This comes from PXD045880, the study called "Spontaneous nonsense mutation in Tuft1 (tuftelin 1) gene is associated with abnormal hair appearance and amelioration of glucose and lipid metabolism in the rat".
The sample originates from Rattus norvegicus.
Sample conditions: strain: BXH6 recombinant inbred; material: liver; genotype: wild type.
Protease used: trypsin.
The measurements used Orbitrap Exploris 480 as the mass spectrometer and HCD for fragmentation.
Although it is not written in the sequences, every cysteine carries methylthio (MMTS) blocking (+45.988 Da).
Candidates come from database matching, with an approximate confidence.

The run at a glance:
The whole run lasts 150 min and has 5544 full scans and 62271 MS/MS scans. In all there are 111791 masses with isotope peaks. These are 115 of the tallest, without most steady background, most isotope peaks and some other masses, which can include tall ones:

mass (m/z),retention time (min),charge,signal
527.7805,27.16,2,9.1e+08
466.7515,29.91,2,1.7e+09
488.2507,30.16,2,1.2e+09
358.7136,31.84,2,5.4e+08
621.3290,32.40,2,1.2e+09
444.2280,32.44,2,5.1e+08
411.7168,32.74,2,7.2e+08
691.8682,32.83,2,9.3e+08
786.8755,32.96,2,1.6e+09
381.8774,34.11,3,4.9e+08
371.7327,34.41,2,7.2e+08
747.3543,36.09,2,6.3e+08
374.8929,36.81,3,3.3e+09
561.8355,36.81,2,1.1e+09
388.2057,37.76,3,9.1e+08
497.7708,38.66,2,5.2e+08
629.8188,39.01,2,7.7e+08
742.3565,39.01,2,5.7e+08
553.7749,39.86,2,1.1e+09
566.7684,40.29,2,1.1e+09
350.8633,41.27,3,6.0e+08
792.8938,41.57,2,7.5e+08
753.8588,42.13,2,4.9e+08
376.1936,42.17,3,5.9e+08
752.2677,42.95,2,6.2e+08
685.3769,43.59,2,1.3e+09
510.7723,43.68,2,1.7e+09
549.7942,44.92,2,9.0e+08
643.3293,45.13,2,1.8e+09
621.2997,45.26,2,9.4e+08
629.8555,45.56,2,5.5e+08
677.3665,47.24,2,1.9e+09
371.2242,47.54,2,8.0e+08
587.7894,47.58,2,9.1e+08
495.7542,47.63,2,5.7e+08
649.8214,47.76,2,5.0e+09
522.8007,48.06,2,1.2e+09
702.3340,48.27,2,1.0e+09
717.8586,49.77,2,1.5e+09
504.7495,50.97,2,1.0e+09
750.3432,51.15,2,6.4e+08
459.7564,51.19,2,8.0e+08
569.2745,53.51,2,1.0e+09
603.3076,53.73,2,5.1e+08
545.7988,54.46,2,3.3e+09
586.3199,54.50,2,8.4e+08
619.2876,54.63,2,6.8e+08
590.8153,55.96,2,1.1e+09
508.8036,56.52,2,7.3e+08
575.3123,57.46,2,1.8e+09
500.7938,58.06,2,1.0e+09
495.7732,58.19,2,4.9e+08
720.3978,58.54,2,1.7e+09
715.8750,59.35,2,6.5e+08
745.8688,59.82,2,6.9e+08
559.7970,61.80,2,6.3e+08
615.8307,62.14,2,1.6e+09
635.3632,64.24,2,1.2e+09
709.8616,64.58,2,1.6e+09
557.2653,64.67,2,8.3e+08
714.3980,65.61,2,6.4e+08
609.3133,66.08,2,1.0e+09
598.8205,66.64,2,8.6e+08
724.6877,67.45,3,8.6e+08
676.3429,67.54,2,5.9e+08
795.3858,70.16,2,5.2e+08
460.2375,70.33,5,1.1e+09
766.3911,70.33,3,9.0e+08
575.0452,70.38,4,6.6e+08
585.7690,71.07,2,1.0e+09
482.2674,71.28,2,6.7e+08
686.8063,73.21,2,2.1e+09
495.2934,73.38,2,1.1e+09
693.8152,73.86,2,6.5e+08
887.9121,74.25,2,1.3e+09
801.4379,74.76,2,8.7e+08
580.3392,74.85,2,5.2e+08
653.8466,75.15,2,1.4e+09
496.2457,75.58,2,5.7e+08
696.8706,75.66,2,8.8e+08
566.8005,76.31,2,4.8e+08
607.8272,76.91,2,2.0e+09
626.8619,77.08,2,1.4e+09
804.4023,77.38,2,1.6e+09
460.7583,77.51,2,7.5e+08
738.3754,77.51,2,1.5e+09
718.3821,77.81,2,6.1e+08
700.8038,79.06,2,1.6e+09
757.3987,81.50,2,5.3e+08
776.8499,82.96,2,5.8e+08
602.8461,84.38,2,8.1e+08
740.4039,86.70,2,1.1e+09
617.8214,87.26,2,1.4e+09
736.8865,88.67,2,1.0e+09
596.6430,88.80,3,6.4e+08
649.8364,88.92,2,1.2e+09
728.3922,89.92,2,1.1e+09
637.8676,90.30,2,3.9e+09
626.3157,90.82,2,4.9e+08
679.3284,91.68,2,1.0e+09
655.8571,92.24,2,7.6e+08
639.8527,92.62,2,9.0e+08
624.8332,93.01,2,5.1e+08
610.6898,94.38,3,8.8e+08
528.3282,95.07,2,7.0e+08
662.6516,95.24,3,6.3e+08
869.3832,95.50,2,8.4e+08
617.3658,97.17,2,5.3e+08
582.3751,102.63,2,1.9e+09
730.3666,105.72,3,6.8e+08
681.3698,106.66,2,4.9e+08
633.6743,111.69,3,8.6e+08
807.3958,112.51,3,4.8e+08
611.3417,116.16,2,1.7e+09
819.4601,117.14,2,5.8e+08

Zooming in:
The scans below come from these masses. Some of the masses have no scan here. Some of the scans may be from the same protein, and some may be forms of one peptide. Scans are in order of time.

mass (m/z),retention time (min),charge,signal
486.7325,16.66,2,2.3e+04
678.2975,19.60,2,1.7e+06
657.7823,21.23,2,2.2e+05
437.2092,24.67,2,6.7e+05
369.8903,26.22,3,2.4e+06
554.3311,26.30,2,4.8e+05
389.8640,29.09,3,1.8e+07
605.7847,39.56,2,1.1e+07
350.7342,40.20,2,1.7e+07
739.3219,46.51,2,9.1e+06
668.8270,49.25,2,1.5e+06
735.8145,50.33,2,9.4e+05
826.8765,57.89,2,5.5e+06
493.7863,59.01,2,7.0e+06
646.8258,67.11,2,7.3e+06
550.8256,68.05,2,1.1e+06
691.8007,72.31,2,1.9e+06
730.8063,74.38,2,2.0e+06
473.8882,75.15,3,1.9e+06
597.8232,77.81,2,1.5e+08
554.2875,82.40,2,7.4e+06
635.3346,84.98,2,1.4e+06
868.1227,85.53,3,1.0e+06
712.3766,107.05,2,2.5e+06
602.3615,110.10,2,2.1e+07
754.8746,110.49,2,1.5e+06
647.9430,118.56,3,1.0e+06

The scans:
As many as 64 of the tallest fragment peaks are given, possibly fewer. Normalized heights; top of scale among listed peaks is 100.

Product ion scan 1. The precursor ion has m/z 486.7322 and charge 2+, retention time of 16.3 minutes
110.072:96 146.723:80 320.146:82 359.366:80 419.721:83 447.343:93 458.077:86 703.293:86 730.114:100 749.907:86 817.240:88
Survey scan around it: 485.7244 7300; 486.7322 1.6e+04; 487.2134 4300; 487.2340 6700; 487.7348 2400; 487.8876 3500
ID: unassigned

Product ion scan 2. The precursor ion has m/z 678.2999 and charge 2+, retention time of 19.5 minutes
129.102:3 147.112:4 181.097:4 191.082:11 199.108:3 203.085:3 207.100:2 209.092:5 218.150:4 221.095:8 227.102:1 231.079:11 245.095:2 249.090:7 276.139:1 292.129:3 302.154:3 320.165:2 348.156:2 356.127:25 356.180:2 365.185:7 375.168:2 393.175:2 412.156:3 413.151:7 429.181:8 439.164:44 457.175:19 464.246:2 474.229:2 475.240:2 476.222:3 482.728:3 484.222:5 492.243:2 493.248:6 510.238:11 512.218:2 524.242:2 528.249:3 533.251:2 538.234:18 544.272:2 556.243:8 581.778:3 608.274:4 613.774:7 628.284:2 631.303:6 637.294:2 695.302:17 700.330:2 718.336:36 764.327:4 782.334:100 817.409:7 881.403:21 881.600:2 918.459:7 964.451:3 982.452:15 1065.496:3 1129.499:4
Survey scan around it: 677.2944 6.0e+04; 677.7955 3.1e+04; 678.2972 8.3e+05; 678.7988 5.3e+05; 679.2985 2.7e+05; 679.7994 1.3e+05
ID: EPM[Oxidation]TVSSDQM[Oxidation]AK
Reliability: 99%
Other possibilities: none
From: Carbonic anhydrase 3 (Ca3, P14141)
Peak annotations: y1-H2O at 129.10, y1 at 147.11, a2 at 199.11, b2-H2O at 209.09, y2 at 218.15, M[Oxidation]T-CO internal at 221.10, b2 at 227.10, M[Oxidation]T-H2O internal at 231.08, PM[Oxidation] internal at 245.10, M[Oxidation]T internal at 249.09, y6++ at 348.16, b3-H2O at 356.13, y3 at 365.19, b4-H2O at 457.18, y4-NH3 at 476.22, y9-H2O++ at 482.73, y4 at 493.25, y5-CH4SO at 544.27, b5-H2O at 556.24, y11-CH4SO++ at 581.78, y5 at 608.27, y11++ at 613.77, y6-CH4SO at 631.30, y6 at 695.30, y7-CH4SO at 718.34, y7-H2O at 764.33, y7 at 782.33, y8-CH4SO at 817.41, y8 at 881.40, y9-CH4SO at 918.46, y9-H2O at 964.45, y9 at 982.45, y10-CH4SO at 1065.50, y10 at 1129.50

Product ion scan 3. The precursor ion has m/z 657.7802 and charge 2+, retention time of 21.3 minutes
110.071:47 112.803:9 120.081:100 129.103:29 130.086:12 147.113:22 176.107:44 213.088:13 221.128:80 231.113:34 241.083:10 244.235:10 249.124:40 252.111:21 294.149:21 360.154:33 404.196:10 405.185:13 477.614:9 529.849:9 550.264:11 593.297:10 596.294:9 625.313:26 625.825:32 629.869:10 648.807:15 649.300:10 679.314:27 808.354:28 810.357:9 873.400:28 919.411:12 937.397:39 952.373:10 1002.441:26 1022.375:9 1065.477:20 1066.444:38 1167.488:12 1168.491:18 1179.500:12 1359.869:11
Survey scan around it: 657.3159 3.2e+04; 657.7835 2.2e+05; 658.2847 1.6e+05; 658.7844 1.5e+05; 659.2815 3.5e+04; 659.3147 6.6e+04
ID: FTEEEEQQM[Oxidation]K
Reliability: 99%
Other possibilities: none
From: Proline dehydrogenase (Prodh, F1MAR6)
Peak annotations: immonium F at 120.08, y1-H2O at 129.10, y1-NH3 at 130.09, y1 at 147.11, a2 at 221.13, b2-H2O at 231.11, b2 at 249.12, y2 at 294.15, b3-H2O at 360.15, y3-H2O at 404.20, y3-NH3 at 405.19, y4 at 550.26, y5 at 679.31, y6 at 808.35, y7-CH4SO at 873.40, y7 at 937.40, y8-CH4SO at 1002.44, y8 at 1066.44, y9 at 1167.49

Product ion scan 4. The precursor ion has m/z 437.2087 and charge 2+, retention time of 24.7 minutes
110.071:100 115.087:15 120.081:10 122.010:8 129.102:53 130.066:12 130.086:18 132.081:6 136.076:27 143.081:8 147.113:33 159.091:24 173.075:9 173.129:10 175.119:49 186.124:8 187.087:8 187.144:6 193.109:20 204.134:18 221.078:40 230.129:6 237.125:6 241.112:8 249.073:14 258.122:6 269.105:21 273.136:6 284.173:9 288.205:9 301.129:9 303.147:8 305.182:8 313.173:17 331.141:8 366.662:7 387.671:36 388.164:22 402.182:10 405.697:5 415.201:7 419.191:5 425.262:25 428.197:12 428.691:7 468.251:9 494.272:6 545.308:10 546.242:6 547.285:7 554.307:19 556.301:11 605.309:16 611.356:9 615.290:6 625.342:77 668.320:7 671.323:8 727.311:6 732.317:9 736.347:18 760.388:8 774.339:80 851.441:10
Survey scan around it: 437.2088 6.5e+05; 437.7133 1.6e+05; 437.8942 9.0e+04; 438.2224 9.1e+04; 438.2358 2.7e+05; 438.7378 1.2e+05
ID: VCAEHLR
Reliability: 99%
Other possibilities: none
From: Interferon-induced helicase C domain-containing protein 1 (Ifih1, A6HLW0)
Peak annotations: immonium H at 110.07, y1 at 175.12, a2 at 221.08, b2 at 249.07, y2 at 288.21, y5++ at 313.17, y6++ at 387.67, y3 at 425.26, precursor-NH3++ at 428.69, y4 at 554.31, y5 at 625.34, y6 at 774.34

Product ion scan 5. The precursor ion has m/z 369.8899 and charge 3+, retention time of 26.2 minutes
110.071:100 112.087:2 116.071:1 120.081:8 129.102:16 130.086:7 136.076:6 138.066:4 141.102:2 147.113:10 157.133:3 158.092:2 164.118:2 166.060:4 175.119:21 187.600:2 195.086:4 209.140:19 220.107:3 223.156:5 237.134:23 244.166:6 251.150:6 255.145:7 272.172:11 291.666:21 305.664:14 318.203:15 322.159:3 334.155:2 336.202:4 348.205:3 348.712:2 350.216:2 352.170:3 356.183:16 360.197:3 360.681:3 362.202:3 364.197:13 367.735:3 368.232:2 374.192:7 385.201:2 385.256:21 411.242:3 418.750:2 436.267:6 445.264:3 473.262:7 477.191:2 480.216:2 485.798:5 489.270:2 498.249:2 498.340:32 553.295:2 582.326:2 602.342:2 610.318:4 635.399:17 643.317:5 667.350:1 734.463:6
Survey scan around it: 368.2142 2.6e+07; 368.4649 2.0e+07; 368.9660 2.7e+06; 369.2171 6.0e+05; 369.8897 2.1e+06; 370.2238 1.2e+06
ID: HVHVHILPR
Reliability: 99%
Other possibilities: none
From: Bis(5'-adenosyl)-triphosphatase (Fhit, A0A8I6AAY9)
Peak annotations: immonium H at 110.07, immonium R-NH3 at 112.09, y1-NH3 at 158.09, y1 at 175.12, b3++ at 187.60, a2 at 209.14, HI-CO internal at 223.16, b2 at 237.13, HI internal at 251.15, y2-NH3 at 255.15, y2 at 272.17, b5++ at 305.66, y5++ at 318.20, VHV internal at 336.20, VHI internal at 350.22, b3-H2O at 356.18, b6++ at 362.20, y6++ at 367.74, y3-NH3 at 368.23, b3 at 374.19, y3 at 385.26, b7++ at 418.75, y7++ at 436.27, a4 at 445.26, b4 at 473.26, y8++ at 485.80, y4 at 498.34, a5 at 582.33, b5 at 610.32, y5 at 635.40, y6 at 734.46

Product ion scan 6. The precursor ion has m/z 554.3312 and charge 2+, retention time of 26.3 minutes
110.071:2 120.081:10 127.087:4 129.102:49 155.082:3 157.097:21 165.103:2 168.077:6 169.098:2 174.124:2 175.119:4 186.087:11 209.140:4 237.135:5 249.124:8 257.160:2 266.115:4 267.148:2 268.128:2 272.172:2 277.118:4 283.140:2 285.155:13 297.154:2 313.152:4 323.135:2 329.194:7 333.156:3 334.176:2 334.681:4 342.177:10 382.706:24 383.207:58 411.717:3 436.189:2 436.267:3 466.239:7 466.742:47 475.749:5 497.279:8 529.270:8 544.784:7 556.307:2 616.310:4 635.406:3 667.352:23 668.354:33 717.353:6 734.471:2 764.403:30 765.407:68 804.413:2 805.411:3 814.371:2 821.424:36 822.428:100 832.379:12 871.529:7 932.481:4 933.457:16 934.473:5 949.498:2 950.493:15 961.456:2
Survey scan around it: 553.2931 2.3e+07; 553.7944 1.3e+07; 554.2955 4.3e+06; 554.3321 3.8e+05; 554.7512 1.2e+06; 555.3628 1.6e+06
The same neutral mass as scan 5, in a different charge state and at about the same time. Shared peaks include that scan's b2, y1, y2, y5, y6 and y7++.
ID: HVHVHILPR
Reliability: 90%
Other possibilities: none
From: Bis(5'-adenosyl)-triphosphatase (Fhit, A0A8I6AAY9)
Peak annotations: immonium H at 110.07, y1 at 175.12, a2 at 209.14, b2 at 237.14, y2 at 272.17, y7++ at 436.27, y5 at 635.41, y6 at 734.47, y7 at 871.53

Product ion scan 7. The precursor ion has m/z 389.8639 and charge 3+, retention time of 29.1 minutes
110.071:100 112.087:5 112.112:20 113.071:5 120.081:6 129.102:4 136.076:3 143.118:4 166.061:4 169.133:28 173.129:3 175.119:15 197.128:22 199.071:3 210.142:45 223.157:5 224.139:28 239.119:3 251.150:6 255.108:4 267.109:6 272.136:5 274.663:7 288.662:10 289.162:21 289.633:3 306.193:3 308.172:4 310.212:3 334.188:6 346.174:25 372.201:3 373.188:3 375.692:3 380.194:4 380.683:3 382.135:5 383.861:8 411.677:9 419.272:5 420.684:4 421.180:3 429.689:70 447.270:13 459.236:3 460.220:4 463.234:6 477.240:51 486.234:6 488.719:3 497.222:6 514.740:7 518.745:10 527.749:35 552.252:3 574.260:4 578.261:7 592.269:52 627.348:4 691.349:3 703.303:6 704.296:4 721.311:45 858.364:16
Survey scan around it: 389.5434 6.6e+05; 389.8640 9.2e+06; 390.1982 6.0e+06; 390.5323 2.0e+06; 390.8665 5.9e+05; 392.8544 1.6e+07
ID: LWIYDTSNR
Reliability: 95%
Other possibilities: none
From: RCG64263 (rCG_64263, A6KN01)
Peak annotations: immonium R-NH3 at 112.09, immonium Y at 136.08, y1 at 175.12, y2-NH3 at 272.14, y2 at 289.16, precursor-H2O+++ at 383.86, y4-H2O at 459.24, y4-NH3 at 460.22, WIY internal at 463.23, y4 at 477.24, y8-H2O++ at 518.75, y8++ at 527.75, y5-H2O at 574.26, WIYD internal at 578.26, y5 at 592.27, b5 at 691.35

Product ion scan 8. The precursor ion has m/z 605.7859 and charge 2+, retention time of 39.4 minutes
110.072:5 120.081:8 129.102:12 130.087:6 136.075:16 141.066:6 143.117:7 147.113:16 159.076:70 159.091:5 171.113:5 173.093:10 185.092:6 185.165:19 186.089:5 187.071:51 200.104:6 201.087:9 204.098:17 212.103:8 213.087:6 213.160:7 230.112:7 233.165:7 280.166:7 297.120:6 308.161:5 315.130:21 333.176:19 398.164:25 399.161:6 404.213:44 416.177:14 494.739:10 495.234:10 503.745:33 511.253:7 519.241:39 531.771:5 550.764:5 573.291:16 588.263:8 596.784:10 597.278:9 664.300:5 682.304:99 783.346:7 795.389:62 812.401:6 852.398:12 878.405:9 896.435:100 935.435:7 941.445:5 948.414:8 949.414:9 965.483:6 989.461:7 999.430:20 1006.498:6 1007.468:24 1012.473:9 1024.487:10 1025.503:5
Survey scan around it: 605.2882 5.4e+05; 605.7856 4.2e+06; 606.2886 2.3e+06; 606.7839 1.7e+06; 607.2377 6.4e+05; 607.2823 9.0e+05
ID: DAQTLYDAGEK
Reliability: 99%
Other possibilities: none
From: Annexin A3 (Anxa3, P14669)
Peak annotations: y1-H2O at 129.10, y1-NH3 at 130.09, immonium Y at 136.08, y1 at 147.11, a2 at 159.08, b2 at 187.07, AQ internal at 200.10, QT-H2O internal at 212.10, QT internal at 230.11, b3-H2O at 297.12, b3 at 315.13, y3 at 333.18, b4-H2O at 398.16, y4 at 404.21, b4 at 416.18, y9-H2O++ at 503.75, b5-H2O at 511.25, y5 at 519.24, y6 at 682.30, y7 at 795.39, y8 at 896.44, y9-NH3 at 1007.47, y9 at 1024.49

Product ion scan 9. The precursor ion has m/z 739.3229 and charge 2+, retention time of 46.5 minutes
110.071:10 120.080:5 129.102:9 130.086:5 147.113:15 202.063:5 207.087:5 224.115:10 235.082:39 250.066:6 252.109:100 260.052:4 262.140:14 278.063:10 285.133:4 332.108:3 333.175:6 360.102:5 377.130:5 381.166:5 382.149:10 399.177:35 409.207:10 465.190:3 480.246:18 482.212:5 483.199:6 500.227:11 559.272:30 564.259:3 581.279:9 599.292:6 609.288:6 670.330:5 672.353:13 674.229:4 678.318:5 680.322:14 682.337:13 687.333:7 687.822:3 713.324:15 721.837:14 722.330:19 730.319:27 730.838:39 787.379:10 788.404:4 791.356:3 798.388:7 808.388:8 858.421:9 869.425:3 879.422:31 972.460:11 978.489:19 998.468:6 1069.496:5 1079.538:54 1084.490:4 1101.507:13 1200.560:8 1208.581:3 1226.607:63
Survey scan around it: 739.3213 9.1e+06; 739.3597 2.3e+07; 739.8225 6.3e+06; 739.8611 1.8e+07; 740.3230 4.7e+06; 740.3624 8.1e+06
ID: QCVENADLPEGEK
Reliability: 99%
Other possibilities: none
From: 26S proteasome non-ATPase regulatory subunit 1 (Psmd1, O88761)
Peak annotations: y1-H2O at 129.10, y1-NH3 at 130.09, y1 at 147.11, a2 at 250.07, b2-H2O at 260.05, b2 at 278.06, y3 at 333.18, b3-NH3 at 360.10, b3 at 377.13, y5 at 559.27, y6 at 672.35, b6-NH3 at 674.23, precursor-H2O++ at 730.32, y7 at 787.38, y8 at 858.42, y9 at 972.46, y10-NH3 at 1084.49, y10 at 1101.51, y11 at 1200.56
Likely also present: NHFTVAQAEAFDK, 2+, precursor 739.36. Ions: b2 at 252.11, y2 at 262.14, b3 at 399.18, y3 at 409.21, y4 at 480.25, b4 at 500.23, b5 at 599.29, y5 at 609.29, b6 at 670.33, y6 at 680.32, b7 at 798.39, b8 at 869.43, y8 at 879.42, y9 at 978.49, b9 at 998.47, b10 at 1069.50, y10 at 1079.54, y11 at 1226.61

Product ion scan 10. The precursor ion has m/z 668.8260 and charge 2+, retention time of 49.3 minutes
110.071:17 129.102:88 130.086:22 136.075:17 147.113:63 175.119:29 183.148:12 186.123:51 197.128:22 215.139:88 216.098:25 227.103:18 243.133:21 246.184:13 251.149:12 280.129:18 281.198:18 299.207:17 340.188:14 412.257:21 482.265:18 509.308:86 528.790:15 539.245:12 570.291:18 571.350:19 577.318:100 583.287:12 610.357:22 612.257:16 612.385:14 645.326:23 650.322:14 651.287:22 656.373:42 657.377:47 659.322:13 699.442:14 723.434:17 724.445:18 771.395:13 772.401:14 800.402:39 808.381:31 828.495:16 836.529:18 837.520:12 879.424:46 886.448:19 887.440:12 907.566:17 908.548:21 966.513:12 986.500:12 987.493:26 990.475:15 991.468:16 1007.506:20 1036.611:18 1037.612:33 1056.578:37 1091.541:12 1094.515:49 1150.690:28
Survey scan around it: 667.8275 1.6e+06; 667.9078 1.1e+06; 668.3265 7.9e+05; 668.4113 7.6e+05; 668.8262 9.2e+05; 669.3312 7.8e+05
ID: EISQAYYTAYK
Reliability: 99%
Other possibilities: none
From: Annexin A3 (Anxa3, P14669)
Peak annotations: y1-H2O at 129.10, y1-NH3 at 130.09, immonium Y at 136.08, y1 at 147.11, a2 at 215.14, b2 at 243.13, y4 at 482.27, y9-NH3++ at 539.25, y5 at 645.33, y6 at 808.38, y7 at 879.42, y9 at 1094.52
Likely also present: GKLEAIITPPPAK, 2+, precursor 667.91. Ions: b2 at 186.12, b3 at 299.21, y4 at 412.26, y5 at 509.31, y6 at 610.36, y7 at 723.43, y9 at 907.57

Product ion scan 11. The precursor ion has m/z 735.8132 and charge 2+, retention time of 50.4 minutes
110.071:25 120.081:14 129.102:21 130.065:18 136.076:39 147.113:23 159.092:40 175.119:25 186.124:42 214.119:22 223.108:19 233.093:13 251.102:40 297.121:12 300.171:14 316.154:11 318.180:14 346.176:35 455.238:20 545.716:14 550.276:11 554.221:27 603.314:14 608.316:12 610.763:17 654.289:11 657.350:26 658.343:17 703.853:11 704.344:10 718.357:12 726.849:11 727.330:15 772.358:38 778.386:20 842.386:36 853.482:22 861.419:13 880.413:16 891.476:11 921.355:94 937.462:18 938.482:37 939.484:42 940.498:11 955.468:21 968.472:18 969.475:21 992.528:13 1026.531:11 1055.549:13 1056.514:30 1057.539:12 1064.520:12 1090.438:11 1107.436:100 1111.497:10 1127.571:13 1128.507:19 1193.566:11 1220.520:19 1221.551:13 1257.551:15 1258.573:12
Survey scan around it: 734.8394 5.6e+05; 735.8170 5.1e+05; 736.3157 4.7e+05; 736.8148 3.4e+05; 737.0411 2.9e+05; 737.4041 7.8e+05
ID: YSIWCSTEHGNK
Reliability: 99%
Other possibilities: none
From: YTH domain-containing family protein (Ythdf3, A6IH99)
Peak annotations: immonium H at 110.07, y1-H2O at 129.10, immonium Y at 136.08, y1 at 147.11, immonium W at 159.09, a2 at 223.11, b2-H2O at 233.09, b2 at 251.10, IW internal at 300.17, y3 at 318.18, b3-H2O at 346.18, y4 at 455.24, y9++ at 554.22, y10++ at 610.76, y7 at 772.36, y8 at 921.36, y9 at 1107.44, y10 at 1220.52

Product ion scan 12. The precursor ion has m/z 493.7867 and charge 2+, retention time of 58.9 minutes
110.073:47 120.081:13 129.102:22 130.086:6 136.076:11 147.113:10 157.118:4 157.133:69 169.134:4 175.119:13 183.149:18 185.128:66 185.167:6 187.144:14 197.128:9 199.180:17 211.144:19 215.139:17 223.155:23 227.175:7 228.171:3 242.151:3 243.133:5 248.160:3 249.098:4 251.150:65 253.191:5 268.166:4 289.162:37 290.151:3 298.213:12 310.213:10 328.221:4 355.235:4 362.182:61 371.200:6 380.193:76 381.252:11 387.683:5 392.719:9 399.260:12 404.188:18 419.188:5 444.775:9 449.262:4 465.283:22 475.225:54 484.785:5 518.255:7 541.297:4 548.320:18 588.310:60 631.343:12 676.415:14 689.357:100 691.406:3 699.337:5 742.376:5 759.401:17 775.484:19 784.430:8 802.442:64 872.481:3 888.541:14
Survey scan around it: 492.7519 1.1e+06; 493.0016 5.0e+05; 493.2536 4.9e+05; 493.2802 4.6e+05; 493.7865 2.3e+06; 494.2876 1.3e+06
ID: ALLTLADGGR
Reliability: 99%
Other possibilities: none
From: Annexin A3 (Anxa3, P14669)
Peak annotations: a2 at 157.13, y1 at 175.12, b2 at 185.13, LT-CO internal at 187.14, LT-H2O internal at 197.13, LL-CO internal at 199.18, LT internal at 215.14, LL internal at 227.18, y3 at 289.16, b3 at 298.21, LLT-H2O internal at 310.21, LLT internal at 328.22, b4-H2O at 381.25, y8-H2O++ at 392.72, b4 at 399.26, y4 at 404.19, y9-H2O++ at 449.26, y5 at 475.23, precursor-H2O++ at 484.79, y6 at 588.31, y7 at 689.36, y8-H2O at 784.43, y8 at 802.44

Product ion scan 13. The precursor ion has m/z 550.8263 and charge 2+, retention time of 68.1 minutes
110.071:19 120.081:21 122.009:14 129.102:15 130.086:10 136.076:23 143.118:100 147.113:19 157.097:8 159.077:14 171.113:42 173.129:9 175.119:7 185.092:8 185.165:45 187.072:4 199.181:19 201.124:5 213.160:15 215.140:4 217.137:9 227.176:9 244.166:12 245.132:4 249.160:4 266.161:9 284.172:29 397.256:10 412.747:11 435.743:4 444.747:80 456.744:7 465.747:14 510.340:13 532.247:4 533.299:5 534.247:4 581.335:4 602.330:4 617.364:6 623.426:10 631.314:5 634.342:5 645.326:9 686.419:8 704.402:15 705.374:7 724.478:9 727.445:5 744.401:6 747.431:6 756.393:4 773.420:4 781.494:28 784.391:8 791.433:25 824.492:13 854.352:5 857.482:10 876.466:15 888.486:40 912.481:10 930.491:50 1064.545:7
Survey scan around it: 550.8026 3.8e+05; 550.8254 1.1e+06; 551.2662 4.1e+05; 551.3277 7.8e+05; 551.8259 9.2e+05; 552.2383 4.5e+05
ID: VLPSSLM[Oxidation]LPK
Reliability: 99%
Other possibilities: none
From: Citramalyl-CoA lyase, mitochondrial (Clybl, Q5I0K3)
Peak annotations: y1-H2O at 129.10, y1-NH3 at 130.09, y1 at 147.11, a2 at 185.17, b2 at 213.16, y2 at 244.17, y8-CH4SO++ at 412.75, y8-H2O++ at 435.74, y8++ at 444.75, PSSLM[Oxidation] internal at 532.25, y5 at 617.36, PSSLM[Oxidation]L internal at 645.33, y6 at 704.40, b7 at 744.40, y7-H2O at 773.42, y7 at 791.43, y8-CH4SO at 824.49, b8 at 857.48, y8 at 888.49
Likely also present: GLCGTILIHK, 2+, precursor 550.80. Ions: b2 at 171.11, y2 at 284.17, y3 at 397.26, y4 at 510.34, y5 at 623.43, y7 at 781.49, y8 at 930.49

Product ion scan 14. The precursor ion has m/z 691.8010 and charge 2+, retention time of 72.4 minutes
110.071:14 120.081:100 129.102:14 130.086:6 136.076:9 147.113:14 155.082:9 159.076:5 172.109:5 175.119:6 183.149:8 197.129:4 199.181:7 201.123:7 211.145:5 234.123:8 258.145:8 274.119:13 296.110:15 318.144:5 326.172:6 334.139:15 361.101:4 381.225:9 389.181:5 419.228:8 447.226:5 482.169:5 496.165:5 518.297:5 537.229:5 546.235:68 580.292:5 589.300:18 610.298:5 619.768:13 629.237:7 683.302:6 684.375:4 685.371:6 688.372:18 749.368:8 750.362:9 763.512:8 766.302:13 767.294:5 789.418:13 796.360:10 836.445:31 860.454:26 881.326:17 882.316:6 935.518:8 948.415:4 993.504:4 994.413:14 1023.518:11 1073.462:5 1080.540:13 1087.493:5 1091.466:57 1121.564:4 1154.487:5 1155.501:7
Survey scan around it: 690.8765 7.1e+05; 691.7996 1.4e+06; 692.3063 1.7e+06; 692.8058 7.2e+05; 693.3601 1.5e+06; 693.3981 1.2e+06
ID: GSFPLDHFGECK
Reliability: 99%
Other possibilities: none
From: Cytochrome c oxidase assembly protein COX19 (RGD1305631_predicted, A6K1W4)
Peak annotations: immonium H at 110.07, immonium F at 120.08, y1-H2O at 129.10, y1-NH3 at 130.09, y1 at 147.11, PL-CO internal at 183.15, PL internal at 211.15, b3-H2O at 274.12, y2 at 296.11, PLD internal at 326.17, FGE internal at 334.14, b4 at 389.18, y4 at 482.17, y9-H2O++ at 537.23, y9++ at 546.24, PLDHF internal at 610.30, y10++ at 619.77, y5 at 629.24, y6 at 766.30, y7 at 881.33, y8 at 994.41, y9-H2O at 1073.46, b10 at 1087.49, y9 at 1091.47
Likely also present: CGPGYATPLEAMK, 2+, precursor 692.31. Ions: b4 at 361.10, y6 at 688.37, y7 at 789.42, y8 at 860.45, y9 at 1023.52, y10 at 1080.54

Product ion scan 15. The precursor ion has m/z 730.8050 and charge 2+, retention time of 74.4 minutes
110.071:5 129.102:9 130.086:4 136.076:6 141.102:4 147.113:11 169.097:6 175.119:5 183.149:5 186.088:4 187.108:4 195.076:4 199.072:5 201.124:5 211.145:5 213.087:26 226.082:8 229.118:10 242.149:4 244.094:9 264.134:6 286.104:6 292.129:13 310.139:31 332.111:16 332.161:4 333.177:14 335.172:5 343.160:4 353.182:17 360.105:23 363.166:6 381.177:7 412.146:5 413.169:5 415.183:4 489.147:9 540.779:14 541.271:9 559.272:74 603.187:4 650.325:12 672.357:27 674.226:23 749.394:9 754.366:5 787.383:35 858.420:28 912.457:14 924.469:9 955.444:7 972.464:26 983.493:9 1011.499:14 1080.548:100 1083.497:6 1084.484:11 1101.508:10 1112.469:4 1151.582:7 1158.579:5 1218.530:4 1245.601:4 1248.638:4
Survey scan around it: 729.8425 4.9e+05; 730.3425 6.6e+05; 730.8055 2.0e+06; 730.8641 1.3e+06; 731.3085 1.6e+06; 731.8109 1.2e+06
Against scan 9, this peptide measures about 17.04 Da lighter. The peaks in common include that scan's y1, y3, y5, y6, y7, y8, y9 and y10.
ID: [Gln->pyro-Glu]-QCVENADLPEGEK
Reliability: 99%
Other possibilities: none
From: 26S proteasome non-ATPase regulatory subunit 1 (Psmd1, O88761)
Peak annotations: y1-H2O at 129.10, y1-NH3 at 130.09, y1 at 147.11, LP-CO internal at 183.15, NA internal at 186.09, VE-CO internal at 201.12, LP internal at 211.15, EN-H2O internal at 226.08, VE internal at 229.12, EN internal at 244.09, a3 at 332.11, y3 at 333.18, VEN internal at 343.16, b3 at 360.11, PEGE internal at 413.17, b4 at 489.15, y5 at 559.27, b5 at 603.19, y6 at 672.36, b6 at 674.23, y7 at 787.38, y8 at 858.42, y9-NH3 at 955.44, y9 at 972.46, y10-H2O at 1083.50, y10-NH3 at 1084.48, y10 at 1101.51

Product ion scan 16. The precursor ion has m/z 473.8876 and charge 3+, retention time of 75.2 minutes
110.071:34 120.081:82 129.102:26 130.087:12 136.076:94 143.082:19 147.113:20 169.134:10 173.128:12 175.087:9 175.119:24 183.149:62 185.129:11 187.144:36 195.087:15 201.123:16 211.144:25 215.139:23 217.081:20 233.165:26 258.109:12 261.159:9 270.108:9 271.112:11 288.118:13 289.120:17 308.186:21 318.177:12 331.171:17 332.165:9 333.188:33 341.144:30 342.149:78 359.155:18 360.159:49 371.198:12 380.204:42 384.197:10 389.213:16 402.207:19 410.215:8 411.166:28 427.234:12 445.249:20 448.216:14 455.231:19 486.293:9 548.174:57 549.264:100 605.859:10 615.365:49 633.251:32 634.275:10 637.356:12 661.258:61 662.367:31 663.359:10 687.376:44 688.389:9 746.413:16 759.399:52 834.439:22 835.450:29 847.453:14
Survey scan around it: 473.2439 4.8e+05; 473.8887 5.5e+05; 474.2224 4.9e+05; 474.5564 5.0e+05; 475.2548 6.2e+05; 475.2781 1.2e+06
ID: HGFCGIPITDTGR
Reliability: 99%
Other possibilities: none
From: Inosine-5'-monophosphate dehydrogenase 2 (Impdh2, E9PU28)
Peak annotations: immonium H at 110.07, immonium F at 120.08, y1 at 175.12, b2 at 195.09, y3 at 333.19, y7-H2O++ at 371.20, y7++ at 380.20, y4 at 448.22, b5 at 548.17, y5 at 549.26, b6 at 661.26, y7 at 759.40

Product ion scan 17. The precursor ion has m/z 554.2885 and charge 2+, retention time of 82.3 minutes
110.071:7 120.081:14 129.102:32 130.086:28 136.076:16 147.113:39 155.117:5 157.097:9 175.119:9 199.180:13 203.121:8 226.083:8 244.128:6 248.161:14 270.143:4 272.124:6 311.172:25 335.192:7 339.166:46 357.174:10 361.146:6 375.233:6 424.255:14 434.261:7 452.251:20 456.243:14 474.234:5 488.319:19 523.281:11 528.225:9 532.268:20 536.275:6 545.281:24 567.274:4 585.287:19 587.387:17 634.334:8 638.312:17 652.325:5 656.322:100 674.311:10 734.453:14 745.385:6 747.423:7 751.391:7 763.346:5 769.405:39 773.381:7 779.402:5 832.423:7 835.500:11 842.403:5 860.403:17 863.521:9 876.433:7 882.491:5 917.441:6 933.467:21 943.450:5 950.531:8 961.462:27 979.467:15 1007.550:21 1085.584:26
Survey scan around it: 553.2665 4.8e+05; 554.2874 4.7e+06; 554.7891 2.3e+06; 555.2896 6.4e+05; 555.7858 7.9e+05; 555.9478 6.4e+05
ID: EINIDFQTK
Reliability: 75%
Other possibilities: none
From: Regulator of G-protein signaling 2 (Rgs2, Q9JHX0), if the peptide is right
Peak annotations: immonium F at 120.08, y1-H2O at 129.10, y1-NH3 at 130.09, y1 at 147.11, y2 at 248.16, b3-H2O at 339.17, b3 at 357.17, b4-H2O at 452.25, INID internal at 456.24, y4 at 523.28, precursor-H2O++ at 545.28, b5-H2O at 567.27, b5 at 585.29, y5 at 638.31, y6 at 751.39, a7 at 832.42, b7-H2O at 842.40, b7 at 860.40, a8 at 933.47, b8-H2O at 943.45, b8 at 961.46
Likely also present: VGDTFVLSLR, 2+, precursor 553.81. Ions: b2 at 157.10, y1 at 175.12, b3 at 272.12, y3 at 375.23, y4 at 488.32, y5 at 587.39, y6 at 734.45, y7 at 835.50, y8 at 950.53, y9 at 1007.55

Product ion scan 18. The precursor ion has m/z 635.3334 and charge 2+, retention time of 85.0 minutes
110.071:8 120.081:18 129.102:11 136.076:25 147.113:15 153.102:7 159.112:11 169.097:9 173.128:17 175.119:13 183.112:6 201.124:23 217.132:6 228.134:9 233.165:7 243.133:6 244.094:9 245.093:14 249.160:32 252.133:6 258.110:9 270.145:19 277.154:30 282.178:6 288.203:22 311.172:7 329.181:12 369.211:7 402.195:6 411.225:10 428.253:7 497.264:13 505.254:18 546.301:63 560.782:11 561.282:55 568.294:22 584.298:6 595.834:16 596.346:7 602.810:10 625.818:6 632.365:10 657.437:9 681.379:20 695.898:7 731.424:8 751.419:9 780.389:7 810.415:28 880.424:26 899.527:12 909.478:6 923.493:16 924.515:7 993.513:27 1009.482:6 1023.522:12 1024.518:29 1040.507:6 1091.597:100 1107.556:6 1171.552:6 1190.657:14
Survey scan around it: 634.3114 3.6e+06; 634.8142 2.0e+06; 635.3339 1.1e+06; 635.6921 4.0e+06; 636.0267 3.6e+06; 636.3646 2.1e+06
ID: LYLCVSSPTIK
Reliability: 99%
Other possibilities: none
From: Cytoplasmic polyadenylation element binding protein 2 (Cpeb2, A0ABK0LST5)
Peak annotations: y1-H2O at 129.10, immonium Y at 136.08, y1 at 147.11, a2 at 249.16, b2 at 277.15, y9++ at 497.26, y6 at 632.37, y7 at 731.42, y8 at 880.42, y9 at 993.51
Likely also present: ISSVQSIVPALEIANAHR, 3+, precursor 635.69. Ions: y1 at 175.12, b2 at 201.12, y5 at 568.29, y6 at 681.38, y10 at 1091.60, y11 at 1190.66

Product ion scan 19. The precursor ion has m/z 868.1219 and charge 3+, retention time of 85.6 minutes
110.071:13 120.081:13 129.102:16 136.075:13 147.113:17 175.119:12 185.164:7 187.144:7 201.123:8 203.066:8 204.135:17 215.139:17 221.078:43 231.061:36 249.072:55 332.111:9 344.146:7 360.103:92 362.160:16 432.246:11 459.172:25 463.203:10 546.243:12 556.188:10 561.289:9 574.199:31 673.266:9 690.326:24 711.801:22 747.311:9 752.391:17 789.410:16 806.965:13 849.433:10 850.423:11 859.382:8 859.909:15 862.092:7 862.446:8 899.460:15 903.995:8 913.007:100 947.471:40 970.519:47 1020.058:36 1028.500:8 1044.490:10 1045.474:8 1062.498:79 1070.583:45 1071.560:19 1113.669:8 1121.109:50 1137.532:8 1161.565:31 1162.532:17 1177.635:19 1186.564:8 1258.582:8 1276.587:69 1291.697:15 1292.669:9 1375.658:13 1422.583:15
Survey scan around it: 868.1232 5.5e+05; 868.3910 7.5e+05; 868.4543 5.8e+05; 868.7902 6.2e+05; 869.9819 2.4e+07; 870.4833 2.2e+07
ID: CVLTTVDPDTGIIDRKEPLETLK
Reliability: 90%
Other possibilities: none
From: Mitochondrial amidoxime reducing component 2 (Mtarc2, O88994)
Peak annotations: y1-H2O at 129.10, y1 at 147.11, a2 at 221.08, b2-H2O at 231.06, b2 at 249.07, b3-H2O at 344.15, b3 at 362.16, b4 at 463.20, b5-H2O at 546.24, y14++ at 806.97, precursor-NH3+++ at 862.45, y16-H2O++ at 904.00, y16++ at 913.01, y17++ at 970.52, y18++ at 1020.06, y19++ at 1070.58, y9 at 1113.67, y20++ at 1121.11, y21++ at 1177.64

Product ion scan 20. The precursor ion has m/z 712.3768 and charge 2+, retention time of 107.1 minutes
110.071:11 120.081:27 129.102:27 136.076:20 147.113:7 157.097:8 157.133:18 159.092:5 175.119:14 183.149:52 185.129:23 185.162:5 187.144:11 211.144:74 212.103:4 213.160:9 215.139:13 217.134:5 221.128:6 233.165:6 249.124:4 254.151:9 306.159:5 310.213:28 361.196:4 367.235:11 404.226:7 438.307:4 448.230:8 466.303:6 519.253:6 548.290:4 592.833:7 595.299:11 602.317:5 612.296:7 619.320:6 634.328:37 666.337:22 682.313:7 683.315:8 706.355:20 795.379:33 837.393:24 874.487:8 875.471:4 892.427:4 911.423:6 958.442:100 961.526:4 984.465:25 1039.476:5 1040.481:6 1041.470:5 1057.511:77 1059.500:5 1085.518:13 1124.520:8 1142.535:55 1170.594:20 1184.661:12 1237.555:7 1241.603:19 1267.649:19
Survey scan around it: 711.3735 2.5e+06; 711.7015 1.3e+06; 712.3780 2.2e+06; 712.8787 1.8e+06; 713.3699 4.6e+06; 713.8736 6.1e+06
ID: GVPLVYEAFSWR
Reliability: 99%
Other possibilities: none
From: Phosphoenolpyruvate carboxykinase [GTP], mitochondrial (Pck2, F1LQJ7)
Peak annotations: immonium F at 120.08, a2 at 129.10, immonium Y at 136.08, b2 at 157.10, immonium W at 159.09, y1 at 175.12, PL-CO internal at 183.15, PL internal at 211.14, LV internal at 213.16, b3 at 254.15, VPL internal at 310.21, y2 at 361.20, b4 at 367.24, a5 at 438.31, y3 at 448.23, b5 at 466.30, y4 at 595.30, PLVYE internal at 602.32, y10++ at 634.33, y5 at 666.34, y6 at 795.38, y7 at 958.44, y8-NH3 at 1040.48, y8 at 1057.51, y9 at 1170.59, y10 at 1267.65

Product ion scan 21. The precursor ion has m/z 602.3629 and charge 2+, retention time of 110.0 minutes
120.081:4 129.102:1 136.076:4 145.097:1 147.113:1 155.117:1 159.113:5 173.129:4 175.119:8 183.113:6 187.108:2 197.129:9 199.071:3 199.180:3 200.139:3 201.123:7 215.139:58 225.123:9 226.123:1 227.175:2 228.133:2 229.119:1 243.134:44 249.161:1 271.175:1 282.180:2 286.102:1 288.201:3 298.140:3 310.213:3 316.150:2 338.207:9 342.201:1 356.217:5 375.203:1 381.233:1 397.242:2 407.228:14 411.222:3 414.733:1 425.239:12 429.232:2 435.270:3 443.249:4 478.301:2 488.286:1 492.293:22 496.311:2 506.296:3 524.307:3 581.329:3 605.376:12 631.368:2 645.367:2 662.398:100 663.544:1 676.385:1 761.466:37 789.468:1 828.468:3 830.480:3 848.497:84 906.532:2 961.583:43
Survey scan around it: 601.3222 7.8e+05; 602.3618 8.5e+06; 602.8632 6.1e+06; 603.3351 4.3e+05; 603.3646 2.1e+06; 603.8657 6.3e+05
ID: ELLSVGLGFLR
Reliability: 99%
Other possibilities: none
From: Protein LYRIC (Mtdh, Q9Z1W6)
Peak annotations: immonium F at 120.08, SV-CO internal at 159.11, LS-CO internal at 173.13, y1 at 175.12, LS-H2O internal at 183.11, SV internal at 187.11, LL-CO internal at 199.18, LS internal at 201.12, a2 at 215.14, b2-H2O at 225.12, LL internal at 227.18, GLG internal at 228.13, b2 at 243.13, y2-NH3 at 271.18, y2 at 288.20, b3-H2O at 338.21, b3 at 356.22, GLGF internal at 375.20, y7++ at 381.23, b4-H2O at 425.24, y3 at 435.27, b4 at 443.25, y4 at 492.29, b5-H2O at 524.31, b6-H2O at 581.33, y5 at 605.38, y6-NH3 at 645.37, y6 at 662.40, y7 at 761.47, y8-H2O at 830.48, y8 at 848.50, y9 at 961.58

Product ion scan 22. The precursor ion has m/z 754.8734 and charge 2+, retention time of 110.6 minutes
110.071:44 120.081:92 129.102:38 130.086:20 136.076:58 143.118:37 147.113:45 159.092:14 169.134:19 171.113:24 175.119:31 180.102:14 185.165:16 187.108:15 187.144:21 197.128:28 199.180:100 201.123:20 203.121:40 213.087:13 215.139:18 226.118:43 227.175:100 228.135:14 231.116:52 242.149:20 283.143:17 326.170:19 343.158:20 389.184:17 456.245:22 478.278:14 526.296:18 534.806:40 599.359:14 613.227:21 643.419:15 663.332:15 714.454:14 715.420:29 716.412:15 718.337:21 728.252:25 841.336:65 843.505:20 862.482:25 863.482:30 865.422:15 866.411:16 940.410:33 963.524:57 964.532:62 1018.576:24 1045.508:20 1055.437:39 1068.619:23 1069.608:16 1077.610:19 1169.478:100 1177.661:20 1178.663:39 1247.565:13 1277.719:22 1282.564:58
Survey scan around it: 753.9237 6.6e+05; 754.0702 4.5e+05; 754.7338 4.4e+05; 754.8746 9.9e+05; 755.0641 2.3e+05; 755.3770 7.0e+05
ID: LLINDVLDTCSEK
Reliability: 99%
Other possibilities: none
From: Interferon-induced helicase C domain-containing protein 1 (Ifih1, A6HLW0)
Peak annotations: y1-H2O at 129.10, y1-NH3 at 130.09, y1 at 147.11, a2 at 199.18, b2 at 227.18, IND internal at 343.16, LIND internal at 456.25, y5 at 613.23, y6 at 728.25, y7 at 841.34, y8 at 940.41, y9 at 1055.44, y10 at 1169.48, y11 at 1282.56

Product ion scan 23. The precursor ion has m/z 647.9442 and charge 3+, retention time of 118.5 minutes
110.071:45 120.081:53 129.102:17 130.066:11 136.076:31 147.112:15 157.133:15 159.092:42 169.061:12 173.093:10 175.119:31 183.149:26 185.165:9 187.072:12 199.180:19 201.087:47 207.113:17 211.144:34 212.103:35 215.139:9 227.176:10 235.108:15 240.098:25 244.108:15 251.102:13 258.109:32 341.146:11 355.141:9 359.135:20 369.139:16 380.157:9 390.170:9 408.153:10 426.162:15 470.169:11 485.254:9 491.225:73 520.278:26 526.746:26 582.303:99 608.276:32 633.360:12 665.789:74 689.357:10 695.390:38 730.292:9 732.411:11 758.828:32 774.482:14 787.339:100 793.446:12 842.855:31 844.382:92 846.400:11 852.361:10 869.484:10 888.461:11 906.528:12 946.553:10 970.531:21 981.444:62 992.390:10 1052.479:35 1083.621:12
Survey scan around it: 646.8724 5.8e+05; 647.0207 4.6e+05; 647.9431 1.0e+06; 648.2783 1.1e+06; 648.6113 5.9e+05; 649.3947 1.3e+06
ID: [Gln->pyro-Glu]-QGAEGWDYAHCLPYFR
Reliability: 99%
Other possibilities: none
From: Choline dehydrogenase, mitochondrial (Chdh, Q6UPE0)
Peak annotations: immonium H at 110.07, immonium F at 120.08, immonium Y at 136.08, immonium W at 159.09, b2 at 169.06, AE-CO internal at 173.09, y1 at 175.12, LP-CO internal at 183.15, EG internal at 187.07, AE internal at 201.09, YA-CO internal at 207.11, LP internal at 211.14, a3 at 212.10, YA internal at 235.11, b3 at 240.10, GW internal at 244.11, GAE internal at 258.11, a4 at 341.15, GWD internal at 359.14, b4 at 369.14, b5-H2O at 408.15, b5 at 426.16, y3 at 485.25, y7++ at 491.23, y8++ at 526.75, y4 at 582.30, y9++ at 608.28, y10++ at 665.79, y5 at 695.39, y11++ at 758.83, y12++ at 787.34, y13-H2O++ at 842.86, y6 at 844.38, y7 at 981.44, y8 at 1052.48

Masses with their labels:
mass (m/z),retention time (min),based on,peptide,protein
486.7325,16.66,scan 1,unknown,-
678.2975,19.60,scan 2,EPM[Oxidation]TVSSDQM[Oxidation]AK,Ca3
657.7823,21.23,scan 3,FTEEEEQQM[Oxidation]K,Prodh
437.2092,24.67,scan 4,VCAEHLR,Ifih1
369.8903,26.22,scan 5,HVHVHILPR,Fhit
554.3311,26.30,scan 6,HVHVHILPR,Fhit
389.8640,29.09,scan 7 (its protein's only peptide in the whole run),LWIYDTSNR,RCG64263 (A6KN01) (rests on one peptide)
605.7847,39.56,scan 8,DAQTLYDAGEK,Anxa3
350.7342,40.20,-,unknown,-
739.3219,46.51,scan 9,QCVENADLPEGEK,Psmd1
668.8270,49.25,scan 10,EISQAYYTAYK,Anxa3
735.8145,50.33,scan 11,YSIWCSTEHGNK,Ythdf3
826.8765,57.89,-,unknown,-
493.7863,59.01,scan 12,ALLTLADGGR,Anxa3
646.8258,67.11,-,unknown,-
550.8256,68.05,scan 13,VLPSSLM[Oxidation]LPK,Clybl
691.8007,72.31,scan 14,GSFPLDHFGECK,Cytochrome c oxidase assembly protein COX19 (A6K1W4)
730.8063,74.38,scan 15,[Gln->pyro-Glu]-QCVENADLPEGEK,Psmd1
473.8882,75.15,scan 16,HGFCGIPITDTGR,Impdh2
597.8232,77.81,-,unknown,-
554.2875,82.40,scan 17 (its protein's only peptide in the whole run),EINIDFQTK (uncertain),"Rgs2, if the peptide is right (rests on one peptide)"
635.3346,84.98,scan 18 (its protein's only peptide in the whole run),LYLCVSSPTIK,Cpeb2 (rests on one peptide)
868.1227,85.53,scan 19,CVLTTVDPDTGIIDRKEPLETLK,Mtarc2
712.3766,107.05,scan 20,GVPLVYEAFSWR,Pck2
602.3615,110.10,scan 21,ELLSVGLGFLR,Mtdh
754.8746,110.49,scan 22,LLINDVLDTCSEK,Ifih1
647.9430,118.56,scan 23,[Gln->pyro-Glu]-QGAEGWDYAHCLPYFR,Chdh

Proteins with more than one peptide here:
- Scans 4 and 22: 2 peptides of Interferon-induced helicase C domain-containing protein 1 (Ifih1, A6HLW0). These scans cover residues 129-141 and 601-607 of its 1027 residues.
- Scans 8, 10 and 12: 3 peptides of Annexin A3 (Anxa3, P14669). These scans cover residues 128-138, 156-165 and 179-189 of its 324 residues.